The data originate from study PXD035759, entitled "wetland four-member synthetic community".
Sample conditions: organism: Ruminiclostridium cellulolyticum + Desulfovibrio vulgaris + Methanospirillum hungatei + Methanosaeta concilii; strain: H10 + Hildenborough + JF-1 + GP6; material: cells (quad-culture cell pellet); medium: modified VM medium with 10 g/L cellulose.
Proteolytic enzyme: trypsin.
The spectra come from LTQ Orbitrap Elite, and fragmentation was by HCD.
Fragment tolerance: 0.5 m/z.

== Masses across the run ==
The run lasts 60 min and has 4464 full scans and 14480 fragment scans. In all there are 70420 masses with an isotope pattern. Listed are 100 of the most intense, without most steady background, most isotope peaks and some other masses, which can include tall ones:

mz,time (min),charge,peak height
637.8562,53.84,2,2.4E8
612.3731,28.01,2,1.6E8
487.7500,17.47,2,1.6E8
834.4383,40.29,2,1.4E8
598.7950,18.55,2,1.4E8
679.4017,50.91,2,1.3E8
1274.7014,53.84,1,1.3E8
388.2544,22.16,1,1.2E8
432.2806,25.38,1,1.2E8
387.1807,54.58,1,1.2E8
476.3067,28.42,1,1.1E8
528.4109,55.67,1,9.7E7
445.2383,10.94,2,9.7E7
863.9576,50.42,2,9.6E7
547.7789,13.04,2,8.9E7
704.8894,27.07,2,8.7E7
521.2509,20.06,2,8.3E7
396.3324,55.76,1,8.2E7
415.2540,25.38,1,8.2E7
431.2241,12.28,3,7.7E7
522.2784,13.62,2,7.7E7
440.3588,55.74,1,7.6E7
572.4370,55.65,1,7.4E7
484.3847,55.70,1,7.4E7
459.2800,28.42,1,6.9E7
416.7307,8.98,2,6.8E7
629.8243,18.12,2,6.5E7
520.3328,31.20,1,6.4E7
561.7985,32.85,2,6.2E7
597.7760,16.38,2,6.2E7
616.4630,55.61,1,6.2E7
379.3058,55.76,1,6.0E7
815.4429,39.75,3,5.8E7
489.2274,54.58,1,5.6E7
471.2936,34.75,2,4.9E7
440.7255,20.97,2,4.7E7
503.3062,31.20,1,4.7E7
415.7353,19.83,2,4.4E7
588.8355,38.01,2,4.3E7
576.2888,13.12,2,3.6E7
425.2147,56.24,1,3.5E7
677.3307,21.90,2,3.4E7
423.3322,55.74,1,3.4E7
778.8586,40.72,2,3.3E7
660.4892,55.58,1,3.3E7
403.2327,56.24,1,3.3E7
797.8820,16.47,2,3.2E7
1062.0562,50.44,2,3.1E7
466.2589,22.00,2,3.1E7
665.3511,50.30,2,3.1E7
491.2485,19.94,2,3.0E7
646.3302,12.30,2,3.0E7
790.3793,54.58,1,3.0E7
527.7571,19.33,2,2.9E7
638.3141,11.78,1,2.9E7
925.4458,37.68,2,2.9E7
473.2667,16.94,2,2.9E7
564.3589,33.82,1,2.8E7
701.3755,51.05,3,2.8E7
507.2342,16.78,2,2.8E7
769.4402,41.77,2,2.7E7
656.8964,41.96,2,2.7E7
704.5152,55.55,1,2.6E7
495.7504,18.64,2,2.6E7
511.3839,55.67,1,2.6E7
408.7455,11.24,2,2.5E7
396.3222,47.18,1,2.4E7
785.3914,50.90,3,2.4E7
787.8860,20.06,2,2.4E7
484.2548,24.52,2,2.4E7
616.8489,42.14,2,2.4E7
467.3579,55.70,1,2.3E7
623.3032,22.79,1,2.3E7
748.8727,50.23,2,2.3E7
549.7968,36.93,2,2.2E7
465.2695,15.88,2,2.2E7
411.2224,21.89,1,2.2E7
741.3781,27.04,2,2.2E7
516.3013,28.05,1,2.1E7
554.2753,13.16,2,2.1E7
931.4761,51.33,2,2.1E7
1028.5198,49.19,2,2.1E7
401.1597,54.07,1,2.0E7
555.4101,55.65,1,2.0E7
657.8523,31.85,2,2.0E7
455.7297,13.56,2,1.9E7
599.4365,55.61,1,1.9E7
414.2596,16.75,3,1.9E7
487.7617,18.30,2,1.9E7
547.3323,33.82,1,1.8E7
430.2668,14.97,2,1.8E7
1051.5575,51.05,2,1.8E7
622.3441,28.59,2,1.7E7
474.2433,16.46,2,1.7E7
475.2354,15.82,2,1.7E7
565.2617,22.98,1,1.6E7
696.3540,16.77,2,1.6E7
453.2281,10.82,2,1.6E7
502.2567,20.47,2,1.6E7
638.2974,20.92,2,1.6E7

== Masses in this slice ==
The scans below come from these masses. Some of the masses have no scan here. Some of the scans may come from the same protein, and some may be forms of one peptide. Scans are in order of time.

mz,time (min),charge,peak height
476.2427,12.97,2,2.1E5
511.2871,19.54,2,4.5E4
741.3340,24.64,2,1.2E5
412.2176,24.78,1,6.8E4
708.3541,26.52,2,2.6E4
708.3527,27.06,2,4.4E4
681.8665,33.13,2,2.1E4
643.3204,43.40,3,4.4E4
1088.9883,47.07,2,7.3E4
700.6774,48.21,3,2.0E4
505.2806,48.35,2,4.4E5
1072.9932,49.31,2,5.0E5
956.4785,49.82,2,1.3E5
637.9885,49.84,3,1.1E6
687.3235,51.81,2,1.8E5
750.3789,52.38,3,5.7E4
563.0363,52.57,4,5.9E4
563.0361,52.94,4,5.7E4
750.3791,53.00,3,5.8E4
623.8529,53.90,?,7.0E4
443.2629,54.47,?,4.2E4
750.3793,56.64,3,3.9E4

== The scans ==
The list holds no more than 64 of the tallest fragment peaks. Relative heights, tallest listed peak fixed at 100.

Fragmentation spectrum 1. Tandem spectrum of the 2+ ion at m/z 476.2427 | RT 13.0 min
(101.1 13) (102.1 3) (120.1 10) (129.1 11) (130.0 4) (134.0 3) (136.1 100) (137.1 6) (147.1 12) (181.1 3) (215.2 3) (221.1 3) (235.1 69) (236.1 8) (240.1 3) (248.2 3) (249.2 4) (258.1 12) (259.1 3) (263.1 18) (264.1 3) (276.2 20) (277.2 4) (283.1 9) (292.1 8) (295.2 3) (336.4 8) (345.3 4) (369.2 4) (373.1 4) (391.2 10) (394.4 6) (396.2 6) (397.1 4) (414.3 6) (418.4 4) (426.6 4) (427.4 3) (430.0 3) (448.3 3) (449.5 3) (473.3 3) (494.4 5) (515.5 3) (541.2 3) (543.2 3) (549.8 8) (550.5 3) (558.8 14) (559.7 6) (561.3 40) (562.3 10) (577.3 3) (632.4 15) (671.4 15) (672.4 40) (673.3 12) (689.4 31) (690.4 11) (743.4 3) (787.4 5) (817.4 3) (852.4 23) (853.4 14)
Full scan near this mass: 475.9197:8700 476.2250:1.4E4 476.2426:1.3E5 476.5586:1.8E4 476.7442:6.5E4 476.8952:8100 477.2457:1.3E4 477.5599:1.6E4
Best candidate: VYQGLDEK
Probability: 99%
Assigned peaks: y1-H2O (129.1), imm Y (136.1), y1 (147.1), a2 (235.1), y2-H2O (258.1), b2 (263.1), y2 (276.2), y3 or b3 (391.2), b4 (448.3), y5 (561.3), y5+i (562.3), y6-H2O (671.4), y6 (689.4), y6+i (690.4), b7-H2O (787.4), y7 (852.4), y7+i (853.4)

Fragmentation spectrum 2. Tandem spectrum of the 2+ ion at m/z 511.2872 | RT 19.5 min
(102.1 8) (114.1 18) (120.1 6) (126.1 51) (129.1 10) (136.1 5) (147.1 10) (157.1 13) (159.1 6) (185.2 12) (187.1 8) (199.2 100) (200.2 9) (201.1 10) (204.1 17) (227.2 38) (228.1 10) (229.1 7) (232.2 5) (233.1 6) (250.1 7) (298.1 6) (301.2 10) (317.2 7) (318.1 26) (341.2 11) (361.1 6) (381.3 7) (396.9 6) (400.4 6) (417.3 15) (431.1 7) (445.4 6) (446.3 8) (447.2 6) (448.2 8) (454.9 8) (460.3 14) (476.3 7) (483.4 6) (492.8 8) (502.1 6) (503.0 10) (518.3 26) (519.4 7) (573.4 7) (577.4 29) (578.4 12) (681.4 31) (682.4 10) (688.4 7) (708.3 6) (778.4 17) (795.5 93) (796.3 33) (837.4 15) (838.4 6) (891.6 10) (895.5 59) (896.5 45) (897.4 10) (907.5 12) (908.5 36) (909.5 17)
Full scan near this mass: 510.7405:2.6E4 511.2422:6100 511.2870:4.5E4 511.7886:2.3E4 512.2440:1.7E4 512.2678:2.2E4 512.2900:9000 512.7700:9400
Best candidate: ILNYTVNGK
Probability: 99%
Assigned peaks: y1-H2O (129.1), imm Y (136.1), y1 (147.1), y2-NH3 (187.1), a2 (199.2), y2 (204.1), b2 (227.2), y3-NH3 (301.2), y3 (318.1), b3 (341.2), y4 (417.3), y8²⁺ (454.9), a4 (476.3), y5 (518.3), y5+i (519.4), a5 (577.4), y6 (681.4), y6+i (682.4), y7-NH3 (778.4), y7 (795.5), y7+i (796.3), y8 (908.5), y8+i (909.5)

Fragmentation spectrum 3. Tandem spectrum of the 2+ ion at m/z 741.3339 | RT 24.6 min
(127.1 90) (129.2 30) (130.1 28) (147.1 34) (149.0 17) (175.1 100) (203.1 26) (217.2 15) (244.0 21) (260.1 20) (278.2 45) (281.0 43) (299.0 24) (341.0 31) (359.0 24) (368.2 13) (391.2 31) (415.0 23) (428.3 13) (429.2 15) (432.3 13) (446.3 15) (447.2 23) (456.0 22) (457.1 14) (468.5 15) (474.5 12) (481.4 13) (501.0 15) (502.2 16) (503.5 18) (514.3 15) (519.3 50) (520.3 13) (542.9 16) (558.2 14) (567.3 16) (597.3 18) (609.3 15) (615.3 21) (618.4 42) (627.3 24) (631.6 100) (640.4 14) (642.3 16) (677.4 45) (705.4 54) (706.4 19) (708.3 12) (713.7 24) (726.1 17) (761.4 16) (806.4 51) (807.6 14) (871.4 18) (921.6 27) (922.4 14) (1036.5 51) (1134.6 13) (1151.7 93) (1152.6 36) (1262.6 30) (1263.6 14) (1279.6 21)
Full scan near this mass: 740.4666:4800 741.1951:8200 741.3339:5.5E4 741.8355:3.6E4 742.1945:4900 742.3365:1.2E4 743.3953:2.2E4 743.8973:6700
Best candidate: AMQDDDTSVQIMK
Probability: 99%
Assigned peaks: y1-H2O (129.2), y1 (147.1), a2 (175.1), b2 (203.1), y2-H2O (260.1), y2 (278.2), y3 (391.2), b4-H2O (428.3), b4-NH3 (429.2), b4 (446.3), y4-NH3 (502.2), y4 (519.3), y4+i (520.3), y5 (618.4), y11²⁺ (640.4), y6 (705.4), y6+i (706.4), y7 (806.4), y7+i (807.6), y8 (921.6), y8+i (922.4), y9 (1036.5), y10-NH3 (1134.6), y10 (1151.7), y10+i (1152.6), y11-NH3 (1262.6), y11-NH3+i (1263.6), y11 (1279.6)

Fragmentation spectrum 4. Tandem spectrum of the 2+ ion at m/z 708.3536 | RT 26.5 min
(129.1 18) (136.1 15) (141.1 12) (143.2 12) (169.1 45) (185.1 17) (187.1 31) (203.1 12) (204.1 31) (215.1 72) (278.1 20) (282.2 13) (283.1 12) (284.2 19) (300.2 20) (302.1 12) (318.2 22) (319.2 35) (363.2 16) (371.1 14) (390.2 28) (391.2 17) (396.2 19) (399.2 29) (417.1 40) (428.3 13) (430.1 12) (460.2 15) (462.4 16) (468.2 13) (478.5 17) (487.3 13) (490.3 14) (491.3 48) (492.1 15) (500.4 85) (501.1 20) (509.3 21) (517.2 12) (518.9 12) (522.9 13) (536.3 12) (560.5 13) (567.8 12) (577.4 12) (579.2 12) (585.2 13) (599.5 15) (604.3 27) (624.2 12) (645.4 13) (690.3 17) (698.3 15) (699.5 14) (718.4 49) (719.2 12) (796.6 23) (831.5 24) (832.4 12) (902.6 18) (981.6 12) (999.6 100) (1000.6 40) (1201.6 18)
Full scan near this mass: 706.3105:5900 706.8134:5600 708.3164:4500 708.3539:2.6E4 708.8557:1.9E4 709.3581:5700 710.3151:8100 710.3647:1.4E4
Best candidate: VDSDPALNITADGK
Probability: 99%
Assigned peaks: y1-H2O (129.1), a2 (187.1), y2 (204.1), b2 (215.1), b3-H2O (284.2), b3 (302.1), y3 (319.2), y4 (390.2), b4-H2O (399.2), b4 (417.1), y5 (491.3), y10²⁺ (500.4), b6 (585.2), y6 (604.3), b7 (698.3), y7 (718.4), y7+i (719.2), y8 (831.5), y8+i (832.4), y9 (902.6), y10 (999.6), y10+i (1000.6), y12 (1201.6)

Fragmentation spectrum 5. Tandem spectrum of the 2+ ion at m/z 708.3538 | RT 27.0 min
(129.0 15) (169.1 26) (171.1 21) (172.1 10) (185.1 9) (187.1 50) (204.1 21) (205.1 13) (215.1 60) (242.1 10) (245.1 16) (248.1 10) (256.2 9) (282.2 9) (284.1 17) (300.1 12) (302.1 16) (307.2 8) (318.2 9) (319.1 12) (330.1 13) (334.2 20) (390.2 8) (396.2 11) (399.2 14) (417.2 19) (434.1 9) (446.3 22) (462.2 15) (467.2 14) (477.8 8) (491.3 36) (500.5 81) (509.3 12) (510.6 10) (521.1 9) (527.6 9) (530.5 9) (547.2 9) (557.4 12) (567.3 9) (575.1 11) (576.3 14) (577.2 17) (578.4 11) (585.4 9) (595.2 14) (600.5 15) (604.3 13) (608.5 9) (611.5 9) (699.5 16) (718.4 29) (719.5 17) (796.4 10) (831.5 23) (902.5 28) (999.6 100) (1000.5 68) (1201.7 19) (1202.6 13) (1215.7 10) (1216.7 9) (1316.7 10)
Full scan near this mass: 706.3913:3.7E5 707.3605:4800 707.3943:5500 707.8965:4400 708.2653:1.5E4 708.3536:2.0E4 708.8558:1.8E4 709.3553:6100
The same precursor as scan 4 and at about the same time. Shared peaks include scan 4's y5, y6, y7, y8, y9, y10, y10²⁺ and y12.
Best candidate: VDSDPALNITADGK
Probability: 99%
Assigned peaks: y1-H2O (129.0), a2 (187.1), y2 (204.1), b2 (215.1), b3-H2O (284.1), b3 (302.1), y3 (319.1), y4 (390.2), b4-H2O (399.2), b4 (417.2), y5 (491.3), y10²⁺ (500.5), b6-H2O (567.3), b6 (585.4), y6 (604.3), prec-H2O²⁺ (699.5), y7 (718.4), y7+i (719.5), y8 (831.5), y9 (902.5), y10 (999.6), y10+i (1000.5), y12 (1201.7), y12+i (1202.6), y13 (1316.7)

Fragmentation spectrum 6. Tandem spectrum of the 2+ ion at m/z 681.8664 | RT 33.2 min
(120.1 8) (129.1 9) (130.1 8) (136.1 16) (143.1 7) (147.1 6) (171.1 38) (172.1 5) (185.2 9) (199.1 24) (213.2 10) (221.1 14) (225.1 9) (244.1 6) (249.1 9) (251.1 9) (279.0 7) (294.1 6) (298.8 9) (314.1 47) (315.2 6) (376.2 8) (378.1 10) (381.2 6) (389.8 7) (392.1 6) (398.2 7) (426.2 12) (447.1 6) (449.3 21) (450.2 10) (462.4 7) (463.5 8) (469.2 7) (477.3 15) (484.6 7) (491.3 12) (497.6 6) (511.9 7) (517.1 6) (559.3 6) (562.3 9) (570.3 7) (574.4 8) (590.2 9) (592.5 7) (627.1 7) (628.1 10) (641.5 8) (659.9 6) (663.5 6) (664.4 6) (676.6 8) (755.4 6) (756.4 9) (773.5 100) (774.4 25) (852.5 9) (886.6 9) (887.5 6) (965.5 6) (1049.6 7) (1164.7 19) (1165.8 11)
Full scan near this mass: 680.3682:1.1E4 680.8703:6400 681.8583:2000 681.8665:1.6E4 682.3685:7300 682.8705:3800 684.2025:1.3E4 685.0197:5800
Best candidate: VVDYIPTLNSNK
Probability: 99%
Assigned peaks: y1-H2O (129.1), imm Y (136.1), y1 (147.1), a2 (171.1), b2 (199.1), y2-NH3 (244.1), b3 (314.1), a4 (449.3), y4 (462.4), b4 (477.3), a5 (562.3), y7-H2O (755.4), y7-NH3 (756.4), y7 (773.5), y7+i (774.4), y8 (886.6), y8+i (887.5), y9 (1049.6), y10 (1164.7), y10+i (1165.8)

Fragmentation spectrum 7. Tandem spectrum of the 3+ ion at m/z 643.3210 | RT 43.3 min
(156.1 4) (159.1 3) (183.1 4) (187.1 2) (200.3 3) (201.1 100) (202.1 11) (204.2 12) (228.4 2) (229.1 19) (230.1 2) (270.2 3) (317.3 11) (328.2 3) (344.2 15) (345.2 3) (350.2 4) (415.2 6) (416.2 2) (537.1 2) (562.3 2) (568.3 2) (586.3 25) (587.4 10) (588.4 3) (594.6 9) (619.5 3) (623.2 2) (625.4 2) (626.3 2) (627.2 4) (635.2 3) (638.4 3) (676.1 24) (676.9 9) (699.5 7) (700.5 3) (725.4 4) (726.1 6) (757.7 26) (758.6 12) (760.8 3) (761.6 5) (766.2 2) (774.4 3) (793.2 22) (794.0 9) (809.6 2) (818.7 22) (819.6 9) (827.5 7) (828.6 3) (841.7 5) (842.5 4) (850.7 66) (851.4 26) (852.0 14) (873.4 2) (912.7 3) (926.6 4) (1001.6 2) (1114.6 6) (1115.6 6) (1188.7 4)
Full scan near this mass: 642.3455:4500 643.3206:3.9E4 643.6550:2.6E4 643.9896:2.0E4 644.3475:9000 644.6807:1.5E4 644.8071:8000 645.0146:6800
Best candidate: DIDAYYNM[+15.9949]VKLPGDIGK
Probability: 99%
Assigned peaks: y2-NH3 (187.1), a2 (201.1), y2 (204.2), b2 (229.1), y3 (317.3), b3 (344.2), y6-H2O (568.3), y6 (586.3), y6+i (587.4), y11²⁺ (594.6), y12²⁺ (676.1), y7 (699.5), y7+i (700.5), y13²⁺ (757.7), y14²⁺ (793.2), y8 (827.5), y8+i (828.6), y15²⁺ (850.7), y9 (926.6)

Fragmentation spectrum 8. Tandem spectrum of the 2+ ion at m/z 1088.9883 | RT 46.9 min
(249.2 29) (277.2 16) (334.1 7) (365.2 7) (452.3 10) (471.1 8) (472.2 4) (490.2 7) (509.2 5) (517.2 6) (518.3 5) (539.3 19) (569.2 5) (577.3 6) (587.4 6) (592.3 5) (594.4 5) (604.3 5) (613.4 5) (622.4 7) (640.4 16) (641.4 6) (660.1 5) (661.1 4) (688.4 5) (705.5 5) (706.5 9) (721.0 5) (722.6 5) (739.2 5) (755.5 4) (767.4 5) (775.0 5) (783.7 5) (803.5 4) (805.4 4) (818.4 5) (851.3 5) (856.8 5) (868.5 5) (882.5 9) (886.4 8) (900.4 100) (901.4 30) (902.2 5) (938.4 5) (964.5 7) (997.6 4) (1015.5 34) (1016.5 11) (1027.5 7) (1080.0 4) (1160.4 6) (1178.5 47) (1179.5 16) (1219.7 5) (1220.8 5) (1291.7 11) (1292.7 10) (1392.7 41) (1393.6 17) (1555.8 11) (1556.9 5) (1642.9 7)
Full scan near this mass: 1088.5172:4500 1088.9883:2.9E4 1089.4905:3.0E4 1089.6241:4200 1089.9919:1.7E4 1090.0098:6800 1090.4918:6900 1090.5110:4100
Best candidate: YLGSNSYTIYDPYTSSW[+31.9898]K
Probability: 90%
Assigned peaks: a2 (249.2), b2 (277.2), b3 (334.1), y2 (365.2), y3 (452.3), b5-H2O (517.2), y4 (539.3), a6 (594.4), b6-H2O (604.3), y5 (640.4), y5+i (641.4), b7-H2O (767.4), y6 (803.5), b8-H2O (868.5), y7-H2O (882.5), b8 (886.4), y7 (900.4), y7+i (901.4), y8 (1015.5), y8+i (1016.5), y9-H2O (1160.4), y9 (1178.5), y9+i (1179.5), y10 (1291.7), y10+i (1292.7), y11 (1392.7), y11+i (1393.6), y12 (1555.8), y12+i (1556.9), y13 (1642.9)

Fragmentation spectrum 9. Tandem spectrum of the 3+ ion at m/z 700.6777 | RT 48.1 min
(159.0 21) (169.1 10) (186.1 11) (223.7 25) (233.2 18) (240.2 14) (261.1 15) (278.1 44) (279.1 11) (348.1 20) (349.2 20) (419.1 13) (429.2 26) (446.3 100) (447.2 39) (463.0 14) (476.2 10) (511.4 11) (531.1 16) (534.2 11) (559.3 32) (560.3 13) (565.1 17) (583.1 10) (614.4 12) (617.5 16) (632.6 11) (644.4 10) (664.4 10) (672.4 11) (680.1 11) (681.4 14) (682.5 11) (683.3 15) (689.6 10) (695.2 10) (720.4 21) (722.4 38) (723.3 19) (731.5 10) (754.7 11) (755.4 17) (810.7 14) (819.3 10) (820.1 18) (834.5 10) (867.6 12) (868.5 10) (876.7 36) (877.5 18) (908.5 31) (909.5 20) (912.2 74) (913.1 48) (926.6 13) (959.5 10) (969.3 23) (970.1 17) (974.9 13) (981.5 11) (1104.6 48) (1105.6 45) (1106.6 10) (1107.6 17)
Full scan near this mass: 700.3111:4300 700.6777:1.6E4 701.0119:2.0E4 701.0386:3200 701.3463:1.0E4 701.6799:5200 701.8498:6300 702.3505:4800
Best candidate: YNANEFQ[+0.9840]KPVWYLPSSR
Probability: 70%
Other possibilities: YNAN[+0.9840]EFQKPVWYLPSSR 10%
The doubt is over which residue is modified.
Assigned peaks (top candidate): imm W (159.0), y4²⁺ (223.7), b2-NH3 (261.1), b2 (278.1), y3 or b3 (349.2), y4 (446.3), y4+i (447.2), y5 (559.3), y5+i (560.3), y6 (722.4), y6+i (723.3), b14-H2O²⁺ or y14-H2O²⁺ (867.6), y14²⁺ or b14²⁺ (876.7), y7 (908.5), y7+i (909.5), y15²⁺ (912.2), y16²⁺ (969.3), y9 (1104.6)

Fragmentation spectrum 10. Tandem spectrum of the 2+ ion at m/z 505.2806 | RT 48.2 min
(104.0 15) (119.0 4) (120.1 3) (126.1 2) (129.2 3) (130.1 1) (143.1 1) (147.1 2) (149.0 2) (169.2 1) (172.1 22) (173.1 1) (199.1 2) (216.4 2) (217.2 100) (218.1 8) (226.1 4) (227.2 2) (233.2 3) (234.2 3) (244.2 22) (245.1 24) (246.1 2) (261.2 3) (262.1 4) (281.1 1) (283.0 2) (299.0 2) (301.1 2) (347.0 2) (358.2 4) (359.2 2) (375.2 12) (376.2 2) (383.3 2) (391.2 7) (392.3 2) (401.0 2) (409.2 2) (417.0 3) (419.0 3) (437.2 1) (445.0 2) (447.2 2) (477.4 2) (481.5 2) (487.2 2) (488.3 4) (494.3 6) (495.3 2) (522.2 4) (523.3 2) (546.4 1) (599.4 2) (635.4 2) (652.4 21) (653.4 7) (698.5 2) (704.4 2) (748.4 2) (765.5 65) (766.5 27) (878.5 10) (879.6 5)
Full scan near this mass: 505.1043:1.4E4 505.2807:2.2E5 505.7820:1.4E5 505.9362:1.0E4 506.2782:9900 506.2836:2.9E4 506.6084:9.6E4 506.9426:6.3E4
Best candidate: MILFNFPK
Probability: 99%
Assigned peaks: y1-H2O (129.2), y1 (147.1), a2 (217.2), y2-H2O (226.1), y2 (244.2), b2 (245.1), b3 (358.2), y3 (391.2), y3+i (392.3), y5-NH3 (635.4), y5 (652.4), y5+i (653.4), y6 (765.5), b6 (766.5), y7 (878.5), y7+i (879.6)

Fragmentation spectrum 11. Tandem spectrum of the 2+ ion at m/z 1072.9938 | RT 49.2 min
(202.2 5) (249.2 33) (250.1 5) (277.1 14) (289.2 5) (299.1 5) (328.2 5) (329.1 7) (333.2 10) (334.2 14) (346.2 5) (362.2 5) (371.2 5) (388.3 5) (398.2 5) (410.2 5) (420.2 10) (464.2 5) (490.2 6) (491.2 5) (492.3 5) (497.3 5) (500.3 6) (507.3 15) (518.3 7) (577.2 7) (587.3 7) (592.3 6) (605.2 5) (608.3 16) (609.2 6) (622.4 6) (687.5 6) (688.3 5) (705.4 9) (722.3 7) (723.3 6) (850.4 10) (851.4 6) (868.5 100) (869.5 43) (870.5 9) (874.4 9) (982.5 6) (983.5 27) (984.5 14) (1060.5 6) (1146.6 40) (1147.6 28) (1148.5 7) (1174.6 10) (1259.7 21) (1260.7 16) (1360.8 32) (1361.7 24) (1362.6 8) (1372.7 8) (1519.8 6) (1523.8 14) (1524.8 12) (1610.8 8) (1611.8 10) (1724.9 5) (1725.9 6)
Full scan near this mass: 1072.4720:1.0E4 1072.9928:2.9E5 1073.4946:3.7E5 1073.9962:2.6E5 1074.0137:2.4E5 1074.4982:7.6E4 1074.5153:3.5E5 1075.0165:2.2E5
Compared with scan 8, the neutral mass is about 31.99 Da lighter. Shared peaks include that scan's b2 and b3. Shifted by that mass: that scan's y2 to 333.2, y3 to 420.2, y4 to 507.3, y5 to 608.3, y7 to 868.5.
Best candidate: YLGSNSYTIYDPYTSSWK
Probability: 99%
Assigned peaks: a2 (249.2), b2 (277.1), y2 (333.2), b3 (334.2), y3 (420.2), y4-NH3 (490.2), y4 (507.3), b5-NH3 (518.3), b6-NH3 (605.2), y5 (608.3), y5+i (609.2), b6 (622.4), y7-H2O (850.4), y7 (868.5), y7+i (869.5), b9-NH3 (982.5), y8 (983.5), y8+i (984.5), y9 (1146.6), y9+i (1147.6), y10 (1259.7), y10+i (1260.7), y11 (1360.8), y11+i (1361.7), b13-H2O (1519.8), y12 (1523.8), y12+i (1524.8), y13 (1610.8), y14 (1724.9)

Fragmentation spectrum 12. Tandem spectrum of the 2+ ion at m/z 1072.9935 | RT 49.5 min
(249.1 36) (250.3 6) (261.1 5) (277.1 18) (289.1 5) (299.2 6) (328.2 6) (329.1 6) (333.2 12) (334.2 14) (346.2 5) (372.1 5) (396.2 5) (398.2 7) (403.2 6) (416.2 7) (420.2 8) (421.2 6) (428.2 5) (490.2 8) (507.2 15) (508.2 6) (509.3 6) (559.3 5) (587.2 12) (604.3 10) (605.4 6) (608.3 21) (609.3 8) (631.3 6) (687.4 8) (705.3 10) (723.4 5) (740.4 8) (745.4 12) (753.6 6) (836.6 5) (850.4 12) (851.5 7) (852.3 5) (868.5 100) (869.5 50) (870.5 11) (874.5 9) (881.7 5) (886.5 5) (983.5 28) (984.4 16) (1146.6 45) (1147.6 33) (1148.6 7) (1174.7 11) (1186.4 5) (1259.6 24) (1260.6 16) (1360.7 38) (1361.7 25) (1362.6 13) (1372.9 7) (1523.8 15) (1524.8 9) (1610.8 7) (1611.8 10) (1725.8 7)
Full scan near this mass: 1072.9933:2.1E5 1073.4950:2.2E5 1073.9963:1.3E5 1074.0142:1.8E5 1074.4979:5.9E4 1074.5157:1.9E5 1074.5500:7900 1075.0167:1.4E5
The same precursor as scan 11 and at about the same time. The peaks in common include scan 11's y4, y5, y7, y8, y9, y10, y11 and y12.
Best candidate: YLGSNSYTIYDPYTSSWK
Probability: 99%
Assigned peaks: a2 (249.1), b2 (277.1), y2 (333.2), b3 (334.2), y3 (420.2), b4 (421.2), y4-NH3 (490.2), y4 (507.2), y4+i (508.2), b6-H2O (604.3), y5 (608.3), y5+i (609.3), y7-H2O (850.4), y7 (868.5), y7+i (869.5), b8 (886.5), y8 (983.5), y8+i (984.4), y9 (1146.6), y9+i (1147.6), y10 (1259.6), y10+i (1260.6), y11 (1360.7), y11+i (1361.7), y12 (1523.8), y12+i (1524.8), b15 (1725.8)

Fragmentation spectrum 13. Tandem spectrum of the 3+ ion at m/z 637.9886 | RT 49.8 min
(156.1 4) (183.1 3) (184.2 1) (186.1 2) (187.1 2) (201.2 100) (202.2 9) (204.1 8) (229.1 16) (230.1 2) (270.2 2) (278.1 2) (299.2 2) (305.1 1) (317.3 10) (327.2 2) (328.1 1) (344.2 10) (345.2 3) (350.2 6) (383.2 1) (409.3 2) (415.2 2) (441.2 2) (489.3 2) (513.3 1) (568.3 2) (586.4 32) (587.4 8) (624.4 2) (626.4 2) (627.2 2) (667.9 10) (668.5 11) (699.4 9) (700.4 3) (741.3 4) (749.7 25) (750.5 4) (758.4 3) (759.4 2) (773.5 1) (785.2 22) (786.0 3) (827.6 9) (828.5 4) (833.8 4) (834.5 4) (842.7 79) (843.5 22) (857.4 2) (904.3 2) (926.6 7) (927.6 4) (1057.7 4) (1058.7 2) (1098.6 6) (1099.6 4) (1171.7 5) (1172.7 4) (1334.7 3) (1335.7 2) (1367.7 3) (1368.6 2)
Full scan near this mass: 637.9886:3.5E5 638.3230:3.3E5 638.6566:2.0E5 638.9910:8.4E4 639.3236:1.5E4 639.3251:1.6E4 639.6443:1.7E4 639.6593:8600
Relative to scan 7, this peptide measures about 16.00 Da lighter. Recurring here: scan 7's b2, b3, y2, y3, y7, y8 and y9. Shifted by that mass, divided by the ion's charge: that scan's y12²⁺ to 667.9, y13²⁺ to 749.7, y14²⁺ to 785.2, y15²⁺ to 842.7.
Best candidate: DIDAYYNMVKLPGDIGK
Probability: 99%
Assigned peaks: y2-NH3 (187.1), a2 (201.2), y2 (204.1), b2 (229.1), y3 (317.3), b3 (344.2), y7²⁺ (350.2), b4 (415.2), y5 (489.3), y6 or y11²⁺ (586.4), y12²⁺ (667.9), y7 (699.4), y7+i (700.4), b6 (741.3), y13²⁺ (749.7), y14²⁺ (785.2), y8 (827.6), y8+i (828.5), y15²⁺ (842.7), y9 (926.6), y9+i (927.6), y10 (1057.7), y10+i (1058.7), y11 (1171.7), y11+i (1172.7), y12 (1334.7), y12+i (1335.7)

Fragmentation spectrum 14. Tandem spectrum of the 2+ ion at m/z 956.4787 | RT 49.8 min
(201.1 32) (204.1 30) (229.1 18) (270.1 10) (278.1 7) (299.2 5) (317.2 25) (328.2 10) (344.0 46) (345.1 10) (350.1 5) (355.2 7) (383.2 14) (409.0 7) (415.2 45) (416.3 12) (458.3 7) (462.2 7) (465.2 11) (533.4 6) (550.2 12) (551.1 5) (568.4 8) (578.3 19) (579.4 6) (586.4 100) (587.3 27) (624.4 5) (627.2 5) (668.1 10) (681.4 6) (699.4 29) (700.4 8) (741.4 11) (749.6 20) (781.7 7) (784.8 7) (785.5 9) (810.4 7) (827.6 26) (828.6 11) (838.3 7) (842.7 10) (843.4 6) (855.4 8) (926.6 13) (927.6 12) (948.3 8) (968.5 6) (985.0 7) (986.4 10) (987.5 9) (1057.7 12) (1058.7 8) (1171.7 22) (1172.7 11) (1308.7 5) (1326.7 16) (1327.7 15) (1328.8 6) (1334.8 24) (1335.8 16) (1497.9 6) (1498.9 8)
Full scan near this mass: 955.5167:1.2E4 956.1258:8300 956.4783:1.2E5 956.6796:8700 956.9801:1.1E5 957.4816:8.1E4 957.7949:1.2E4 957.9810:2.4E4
The same neutral mass as scan 13, in a different charge state and at about the same time. Recurring here: scan 13's y8, y9, y10, y11, y12, y12²⁺, y13²⁺ and y15²⁺.
Best candidate: DIDAYYNMVKLPGDIGK
Probability: 99%
Assigned peaks: a2 (201.1), y2 (204.1), b2 (229.1), y3-H2O (299.2), y3 (317.2), b3 (344.0), b4 (415.2), b4+i (416.3), a5 (550.2), y6-H2O (568.4), b5 (578.3), b5+i (579.4), y6 (586.4), y6+i (587.3), y12²⁺ (668.1), y7-H2O (681.4), y7 (699.4), y7+i (700.4), b6 (741.4), y13²⁺ (749.6), y8-NH3 (810.4), y8 (827.6), y8+i (828.6), b7-NH3 (838.3), y15²⁺ (842.7), b7 (855.4), y9 (926.6), b8-H2O (968.5), b8 (986.4), y10 (1057.7), y10+i (1058.7), y11 (1171.7), y11+i (1172.7), b11-H2O (1308.7), b11 (1326.7), b11+i (1327.7), y12 (1334.8), y12+i (1335.8), y13 (1497.9)

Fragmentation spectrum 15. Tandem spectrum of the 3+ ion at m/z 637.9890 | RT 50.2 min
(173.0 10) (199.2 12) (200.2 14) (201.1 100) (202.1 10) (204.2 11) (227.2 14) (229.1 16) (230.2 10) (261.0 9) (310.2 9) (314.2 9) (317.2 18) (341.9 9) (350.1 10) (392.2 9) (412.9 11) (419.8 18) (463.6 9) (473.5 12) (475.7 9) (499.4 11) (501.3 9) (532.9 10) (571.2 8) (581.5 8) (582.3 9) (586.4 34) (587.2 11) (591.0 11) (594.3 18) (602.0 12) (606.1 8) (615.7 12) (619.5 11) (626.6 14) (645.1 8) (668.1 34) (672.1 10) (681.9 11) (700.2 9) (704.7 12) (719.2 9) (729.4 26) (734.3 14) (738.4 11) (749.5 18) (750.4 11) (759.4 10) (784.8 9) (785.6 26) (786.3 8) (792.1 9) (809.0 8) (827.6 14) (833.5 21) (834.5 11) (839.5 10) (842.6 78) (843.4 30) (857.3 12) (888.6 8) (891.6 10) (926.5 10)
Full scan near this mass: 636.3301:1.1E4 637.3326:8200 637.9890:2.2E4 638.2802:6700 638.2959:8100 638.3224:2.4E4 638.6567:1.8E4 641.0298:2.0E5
The same precursor as scan 13 and at about the same time. Shared peaks include that scan's b2, y2, y3, y8, y9, y12²⁺, y13²⁺ and y15²⁺.
Best candidate: DIDAYYNMVKLPGDIGK
Probability: 99%
Assigned peaks: a2 (201.1), y2 (204.2), b2 (229.1), y3 (317.2), y6 (586.4), y12²⁺ (668.1), y13²⁺ (749.5), y8 (827.6), y15²⁺ (842.6), y9 (926.5)

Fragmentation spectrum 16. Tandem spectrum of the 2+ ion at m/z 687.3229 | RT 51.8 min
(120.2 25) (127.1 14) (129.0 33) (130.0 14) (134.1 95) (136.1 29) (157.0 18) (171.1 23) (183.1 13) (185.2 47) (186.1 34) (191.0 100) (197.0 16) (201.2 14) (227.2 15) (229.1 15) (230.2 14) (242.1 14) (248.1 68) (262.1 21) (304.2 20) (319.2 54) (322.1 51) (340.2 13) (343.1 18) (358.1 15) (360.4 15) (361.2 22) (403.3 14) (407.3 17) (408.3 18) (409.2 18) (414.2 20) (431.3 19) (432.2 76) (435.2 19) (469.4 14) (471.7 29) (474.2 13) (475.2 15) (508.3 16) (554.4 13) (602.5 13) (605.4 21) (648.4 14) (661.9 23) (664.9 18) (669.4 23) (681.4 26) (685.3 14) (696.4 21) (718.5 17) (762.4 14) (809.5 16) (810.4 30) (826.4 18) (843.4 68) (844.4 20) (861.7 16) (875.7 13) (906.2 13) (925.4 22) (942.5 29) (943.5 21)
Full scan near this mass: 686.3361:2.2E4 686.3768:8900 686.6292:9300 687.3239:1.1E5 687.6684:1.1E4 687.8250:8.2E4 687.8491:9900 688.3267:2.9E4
Best candidate: SSM[+15.9949]IFNFVLAGGD
Probability: 99%
Assigned peaks: imm F (120.2), y1 (134.1), b2-H2O (157.0), y2 (191.0), y3 (248.1), b3-H2O (304.2), y4 (319.2), b3 (322.1), a4 (407.3), y5-H2O (414.2), y5 (432.2), b4 (435.2), b6 (696.4), b7-NH3 (826.4), b7 (843.4), b7+i (844.4), b8 (942.5), b8+i (943.5)

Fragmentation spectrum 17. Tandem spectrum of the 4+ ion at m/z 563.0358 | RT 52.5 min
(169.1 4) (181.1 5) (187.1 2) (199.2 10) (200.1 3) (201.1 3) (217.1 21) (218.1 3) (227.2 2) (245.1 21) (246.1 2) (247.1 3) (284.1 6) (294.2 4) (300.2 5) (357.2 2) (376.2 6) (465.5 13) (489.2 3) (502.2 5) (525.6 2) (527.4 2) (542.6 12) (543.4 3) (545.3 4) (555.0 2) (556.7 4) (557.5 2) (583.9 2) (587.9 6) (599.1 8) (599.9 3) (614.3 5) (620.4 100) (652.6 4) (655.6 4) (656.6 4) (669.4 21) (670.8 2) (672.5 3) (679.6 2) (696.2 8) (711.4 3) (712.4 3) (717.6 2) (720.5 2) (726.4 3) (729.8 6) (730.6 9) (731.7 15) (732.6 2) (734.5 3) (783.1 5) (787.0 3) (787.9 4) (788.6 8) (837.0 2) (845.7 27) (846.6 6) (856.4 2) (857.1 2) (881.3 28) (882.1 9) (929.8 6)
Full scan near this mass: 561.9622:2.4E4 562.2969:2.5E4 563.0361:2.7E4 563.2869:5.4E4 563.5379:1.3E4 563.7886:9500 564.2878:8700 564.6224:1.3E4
Best candidate: DEFPADLASHIRYPETLFK
Probability: 99%
Assigned peaks: a2 (217.1), b2 (245.1), y2 (294.2), b4 (489.2), b10²⁺ (542.6), y9²⁺ (583.9), b11²⁺ (599.1), y16³⁺ or y5-NH3 (620.4), y17³⁺ (669.4), y12²⁺ (731.7), y6 (734.5), y13²⁺ (787.9), y14²⁺ (845.7), y15²⁺ (881.3)

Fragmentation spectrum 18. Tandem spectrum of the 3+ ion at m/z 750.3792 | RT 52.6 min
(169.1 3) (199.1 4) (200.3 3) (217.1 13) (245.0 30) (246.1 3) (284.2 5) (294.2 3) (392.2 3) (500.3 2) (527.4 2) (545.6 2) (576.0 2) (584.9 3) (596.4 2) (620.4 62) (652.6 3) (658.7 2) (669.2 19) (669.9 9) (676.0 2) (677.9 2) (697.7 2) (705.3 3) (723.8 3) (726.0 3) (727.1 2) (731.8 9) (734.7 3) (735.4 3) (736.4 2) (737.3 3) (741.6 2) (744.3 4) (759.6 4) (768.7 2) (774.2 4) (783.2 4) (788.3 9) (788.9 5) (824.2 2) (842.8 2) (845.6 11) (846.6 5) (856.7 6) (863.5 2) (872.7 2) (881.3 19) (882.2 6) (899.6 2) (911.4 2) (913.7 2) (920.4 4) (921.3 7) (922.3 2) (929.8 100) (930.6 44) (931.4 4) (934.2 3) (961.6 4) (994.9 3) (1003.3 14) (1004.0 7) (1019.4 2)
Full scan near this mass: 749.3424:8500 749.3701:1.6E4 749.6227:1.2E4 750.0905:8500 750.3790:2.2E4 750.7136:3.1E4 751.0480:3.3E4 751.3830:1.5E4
The same neutral mass as scan 17, at another charge and at about the same time. Recurring here: that scan's b2, y2, y12²⁺, y14²⁺, y15²⁺ and y17³⁺.
Best candidate: DEFPADLASHIRYPETLFK
Probability: 99%
Assigned peaks: a2 (217.1), b2 (245.0), y2 (294.2), b3 (392.2), y16³⁺ or y5-NH3 (620.4), y17³⁺ (669.2), y12²⁺ (731.8), b7 or y13²⁺ (788.3), y14²⁺ (845.6), y15²⁺ (881.3), y16²⁺ (929.8), y17²⁺ (1003.3)

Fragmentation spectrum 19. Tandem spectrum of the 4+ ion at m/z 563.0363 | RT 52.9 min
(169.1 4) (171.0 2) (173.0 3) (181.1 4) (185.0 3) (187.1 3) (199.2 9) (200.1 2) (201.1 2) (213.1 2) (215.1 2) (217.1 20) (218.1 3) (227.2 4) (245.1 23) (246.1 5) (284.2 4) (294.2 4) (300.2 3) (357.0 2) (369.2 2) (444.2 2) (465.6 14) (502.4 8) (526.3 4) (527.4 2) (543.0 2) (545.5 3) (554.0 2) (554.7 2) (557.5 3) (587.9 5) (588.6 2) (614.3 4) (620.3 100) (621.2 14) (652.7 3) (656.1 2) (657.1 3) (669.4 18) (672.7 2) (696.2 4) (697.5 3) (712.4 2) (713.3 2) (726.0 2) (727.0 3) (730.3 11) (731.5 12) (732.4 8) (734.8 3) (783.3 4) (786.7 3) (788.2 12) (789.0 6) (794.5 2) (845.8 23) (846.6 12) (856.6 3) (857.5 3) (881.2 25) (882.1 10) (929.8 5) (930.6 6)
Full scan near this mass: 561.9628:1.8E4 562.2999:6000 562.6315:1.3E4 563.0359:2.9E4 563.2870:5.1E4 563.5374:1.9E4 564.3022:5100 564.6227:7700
Same neutral mass as scan 18, in a different charge state and at about the same time. Shared peaks include that scan's b2, y2, y12²⁺, y14²⁺, y15²⁺ and y17³⁺.
Best candidate: DEFPADLASHIRYPETLFK
Probability: 99%
Assigned peaks: a2 (217.1), b2-H2O (227.2), b2 (245.1), y2 (294.2), y16³⁺ (620.3), y17³⁺ (669.4), y12²⁺ (731.5), y13²⁺ or b7 (788.2), y14²⁺ (845.8), y15²⁺ (881.2)

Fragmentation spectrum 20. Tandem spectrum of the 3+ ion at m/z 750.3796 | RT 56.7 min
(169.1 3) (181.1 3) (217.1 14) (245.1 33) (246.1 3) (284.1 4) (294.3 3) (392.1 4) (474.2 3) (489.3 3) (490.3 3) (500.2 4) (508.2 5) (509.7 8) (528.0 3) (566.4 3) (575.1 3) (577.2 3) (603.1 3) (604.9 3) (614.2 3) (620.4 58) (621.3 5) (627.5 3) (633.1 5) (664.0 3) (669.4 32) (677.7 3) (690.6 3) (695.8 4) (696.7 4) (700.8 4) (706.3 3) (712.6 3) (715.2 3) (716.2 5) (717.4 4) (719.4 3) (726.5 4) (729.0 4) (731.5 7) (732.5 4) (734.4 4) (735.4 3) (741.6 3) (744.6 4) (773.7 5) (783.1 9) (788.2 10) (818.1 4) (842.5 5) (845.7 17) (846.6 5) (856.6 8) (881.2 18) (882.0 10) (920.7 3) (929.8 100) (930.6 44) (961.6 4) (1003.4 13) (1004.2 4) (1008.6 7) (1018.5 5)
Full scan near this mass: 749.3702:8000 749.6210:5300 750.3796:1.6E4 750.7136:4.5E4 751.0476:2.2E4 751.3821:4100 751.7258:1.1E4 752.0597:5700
The same neutral mass as scan 19, in a different charge state, but 4 min later. Recurring here: scan 19's b2, y12²⁺, y14²⁺, y15²⁺ and y17³⁺.
Best candidate: DEFPADLASHIRYPETLFK
Probability: 99%
Assigned peaks: a2 (217.1), b2 (245.1), b3 (392.1), y4 (508.2), y16³⁺ or y5-NH3 (620.4), y17³⁺ (669.4), y12²⁺ (731.5), y6 (734.4), b7 (788.2), y14²⁺ (845.7), y15²⁺ (881.2), y16²⁺ (929.8), y17²⁺ (1003.4)

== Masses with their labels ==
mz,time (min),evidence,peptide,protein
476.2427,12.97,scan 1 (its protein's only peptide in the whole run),VYQGLDEK,DUF4178 domain-containing protein (B8I547) (rests on one peptide)
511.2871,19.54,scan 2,ILNYTVNGK,Uncharacterized protein (B8I7S0)
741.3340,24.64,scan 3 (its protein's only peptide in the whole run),AMQDDDTSVQIMK,Uncharacterized protein (B8I4L6) (rests on one peptide)
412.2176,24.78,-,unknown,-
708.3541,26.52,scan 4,VDSDPALNITADGK,Uncharacterized protein (B8I7S0)
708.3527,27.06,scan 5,VDSDPALNITADGK,Uncharacterized protein (B8I7S0)
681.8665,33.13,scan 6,VVDYIPTLNSNK,Uncharacterized protein (B8I7S0)
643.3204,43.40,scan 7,DIDAYYNM[+15.9949]VKLPGDIGK,Uncharacterized protein (B8I7S0)
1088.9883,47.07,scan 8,YLGSNSYTIYDPYTSSW[+31.9898]K,Uncharacterized protein (B8I7L6)
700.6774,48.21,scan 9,YNANEFQ[+0.9840]KPVWYLPSSR (uncertain),"Uncharacterized protein (B8I7L6), if the peptide is right"
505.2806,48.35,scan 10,MILFNFPK,Uncharacterized protein (B8I7S0)
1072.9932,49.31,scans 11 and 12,YLGSNSYTIYDPYTSSWK,Uncharacterized protein (B8I7L6)
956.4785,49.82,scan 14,DIDAYYNMVKLPGDIGK,Uncharacterized protein (B8I7S0)
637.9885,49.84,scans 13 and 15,DIDAYYNMVKLPGDIGK,Uncharacterized protein (B8I7S0)
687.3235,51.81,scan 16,SSM[+15.9949]IFNFVLAGGD,Uncharacterized protein (B8I7L6)
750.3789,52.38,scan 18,DEFPADLASHIRYPETLFK,Uncharacterized protein (B8I7S0)
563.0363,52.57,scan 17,DEFPADLASHIRYPETLFK,Uncharacterized protein (B8I7S0)
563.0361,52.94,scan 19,DEFPADLASHIRYPETLFK,Uncharacterized protein (B8I7S0)
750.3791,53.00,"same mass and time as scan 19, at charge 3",DEFPADLASHIRYPETLFK,Uncharacterized protein (B8I7S0)
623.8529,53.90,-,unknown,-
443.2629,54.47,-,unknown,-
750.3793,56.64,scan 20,DEFPADLASHIRYPETLFK,Uncharacterized protein (B8I7S0)

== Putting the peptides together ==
- Scans 2, 4, 5, 6, 7, 10, 13, 14, 15, 17, 18, 19 and 20: 6 peptides of Uncharacterized protein (Ccel_0698, B8I7S0). These scans cover residues 369-380, 396-404, 569-582, 661-679, 724-740 and 775-782 of its 945 residues.
- Scans 8, 11, 12 and 16: 2 peptides of Uncharacterized protein (Ccel_2789, B8I7L6). These scans cover residues 301-318 and 338-350 of its 370 residues. Scan 9 may belong here too.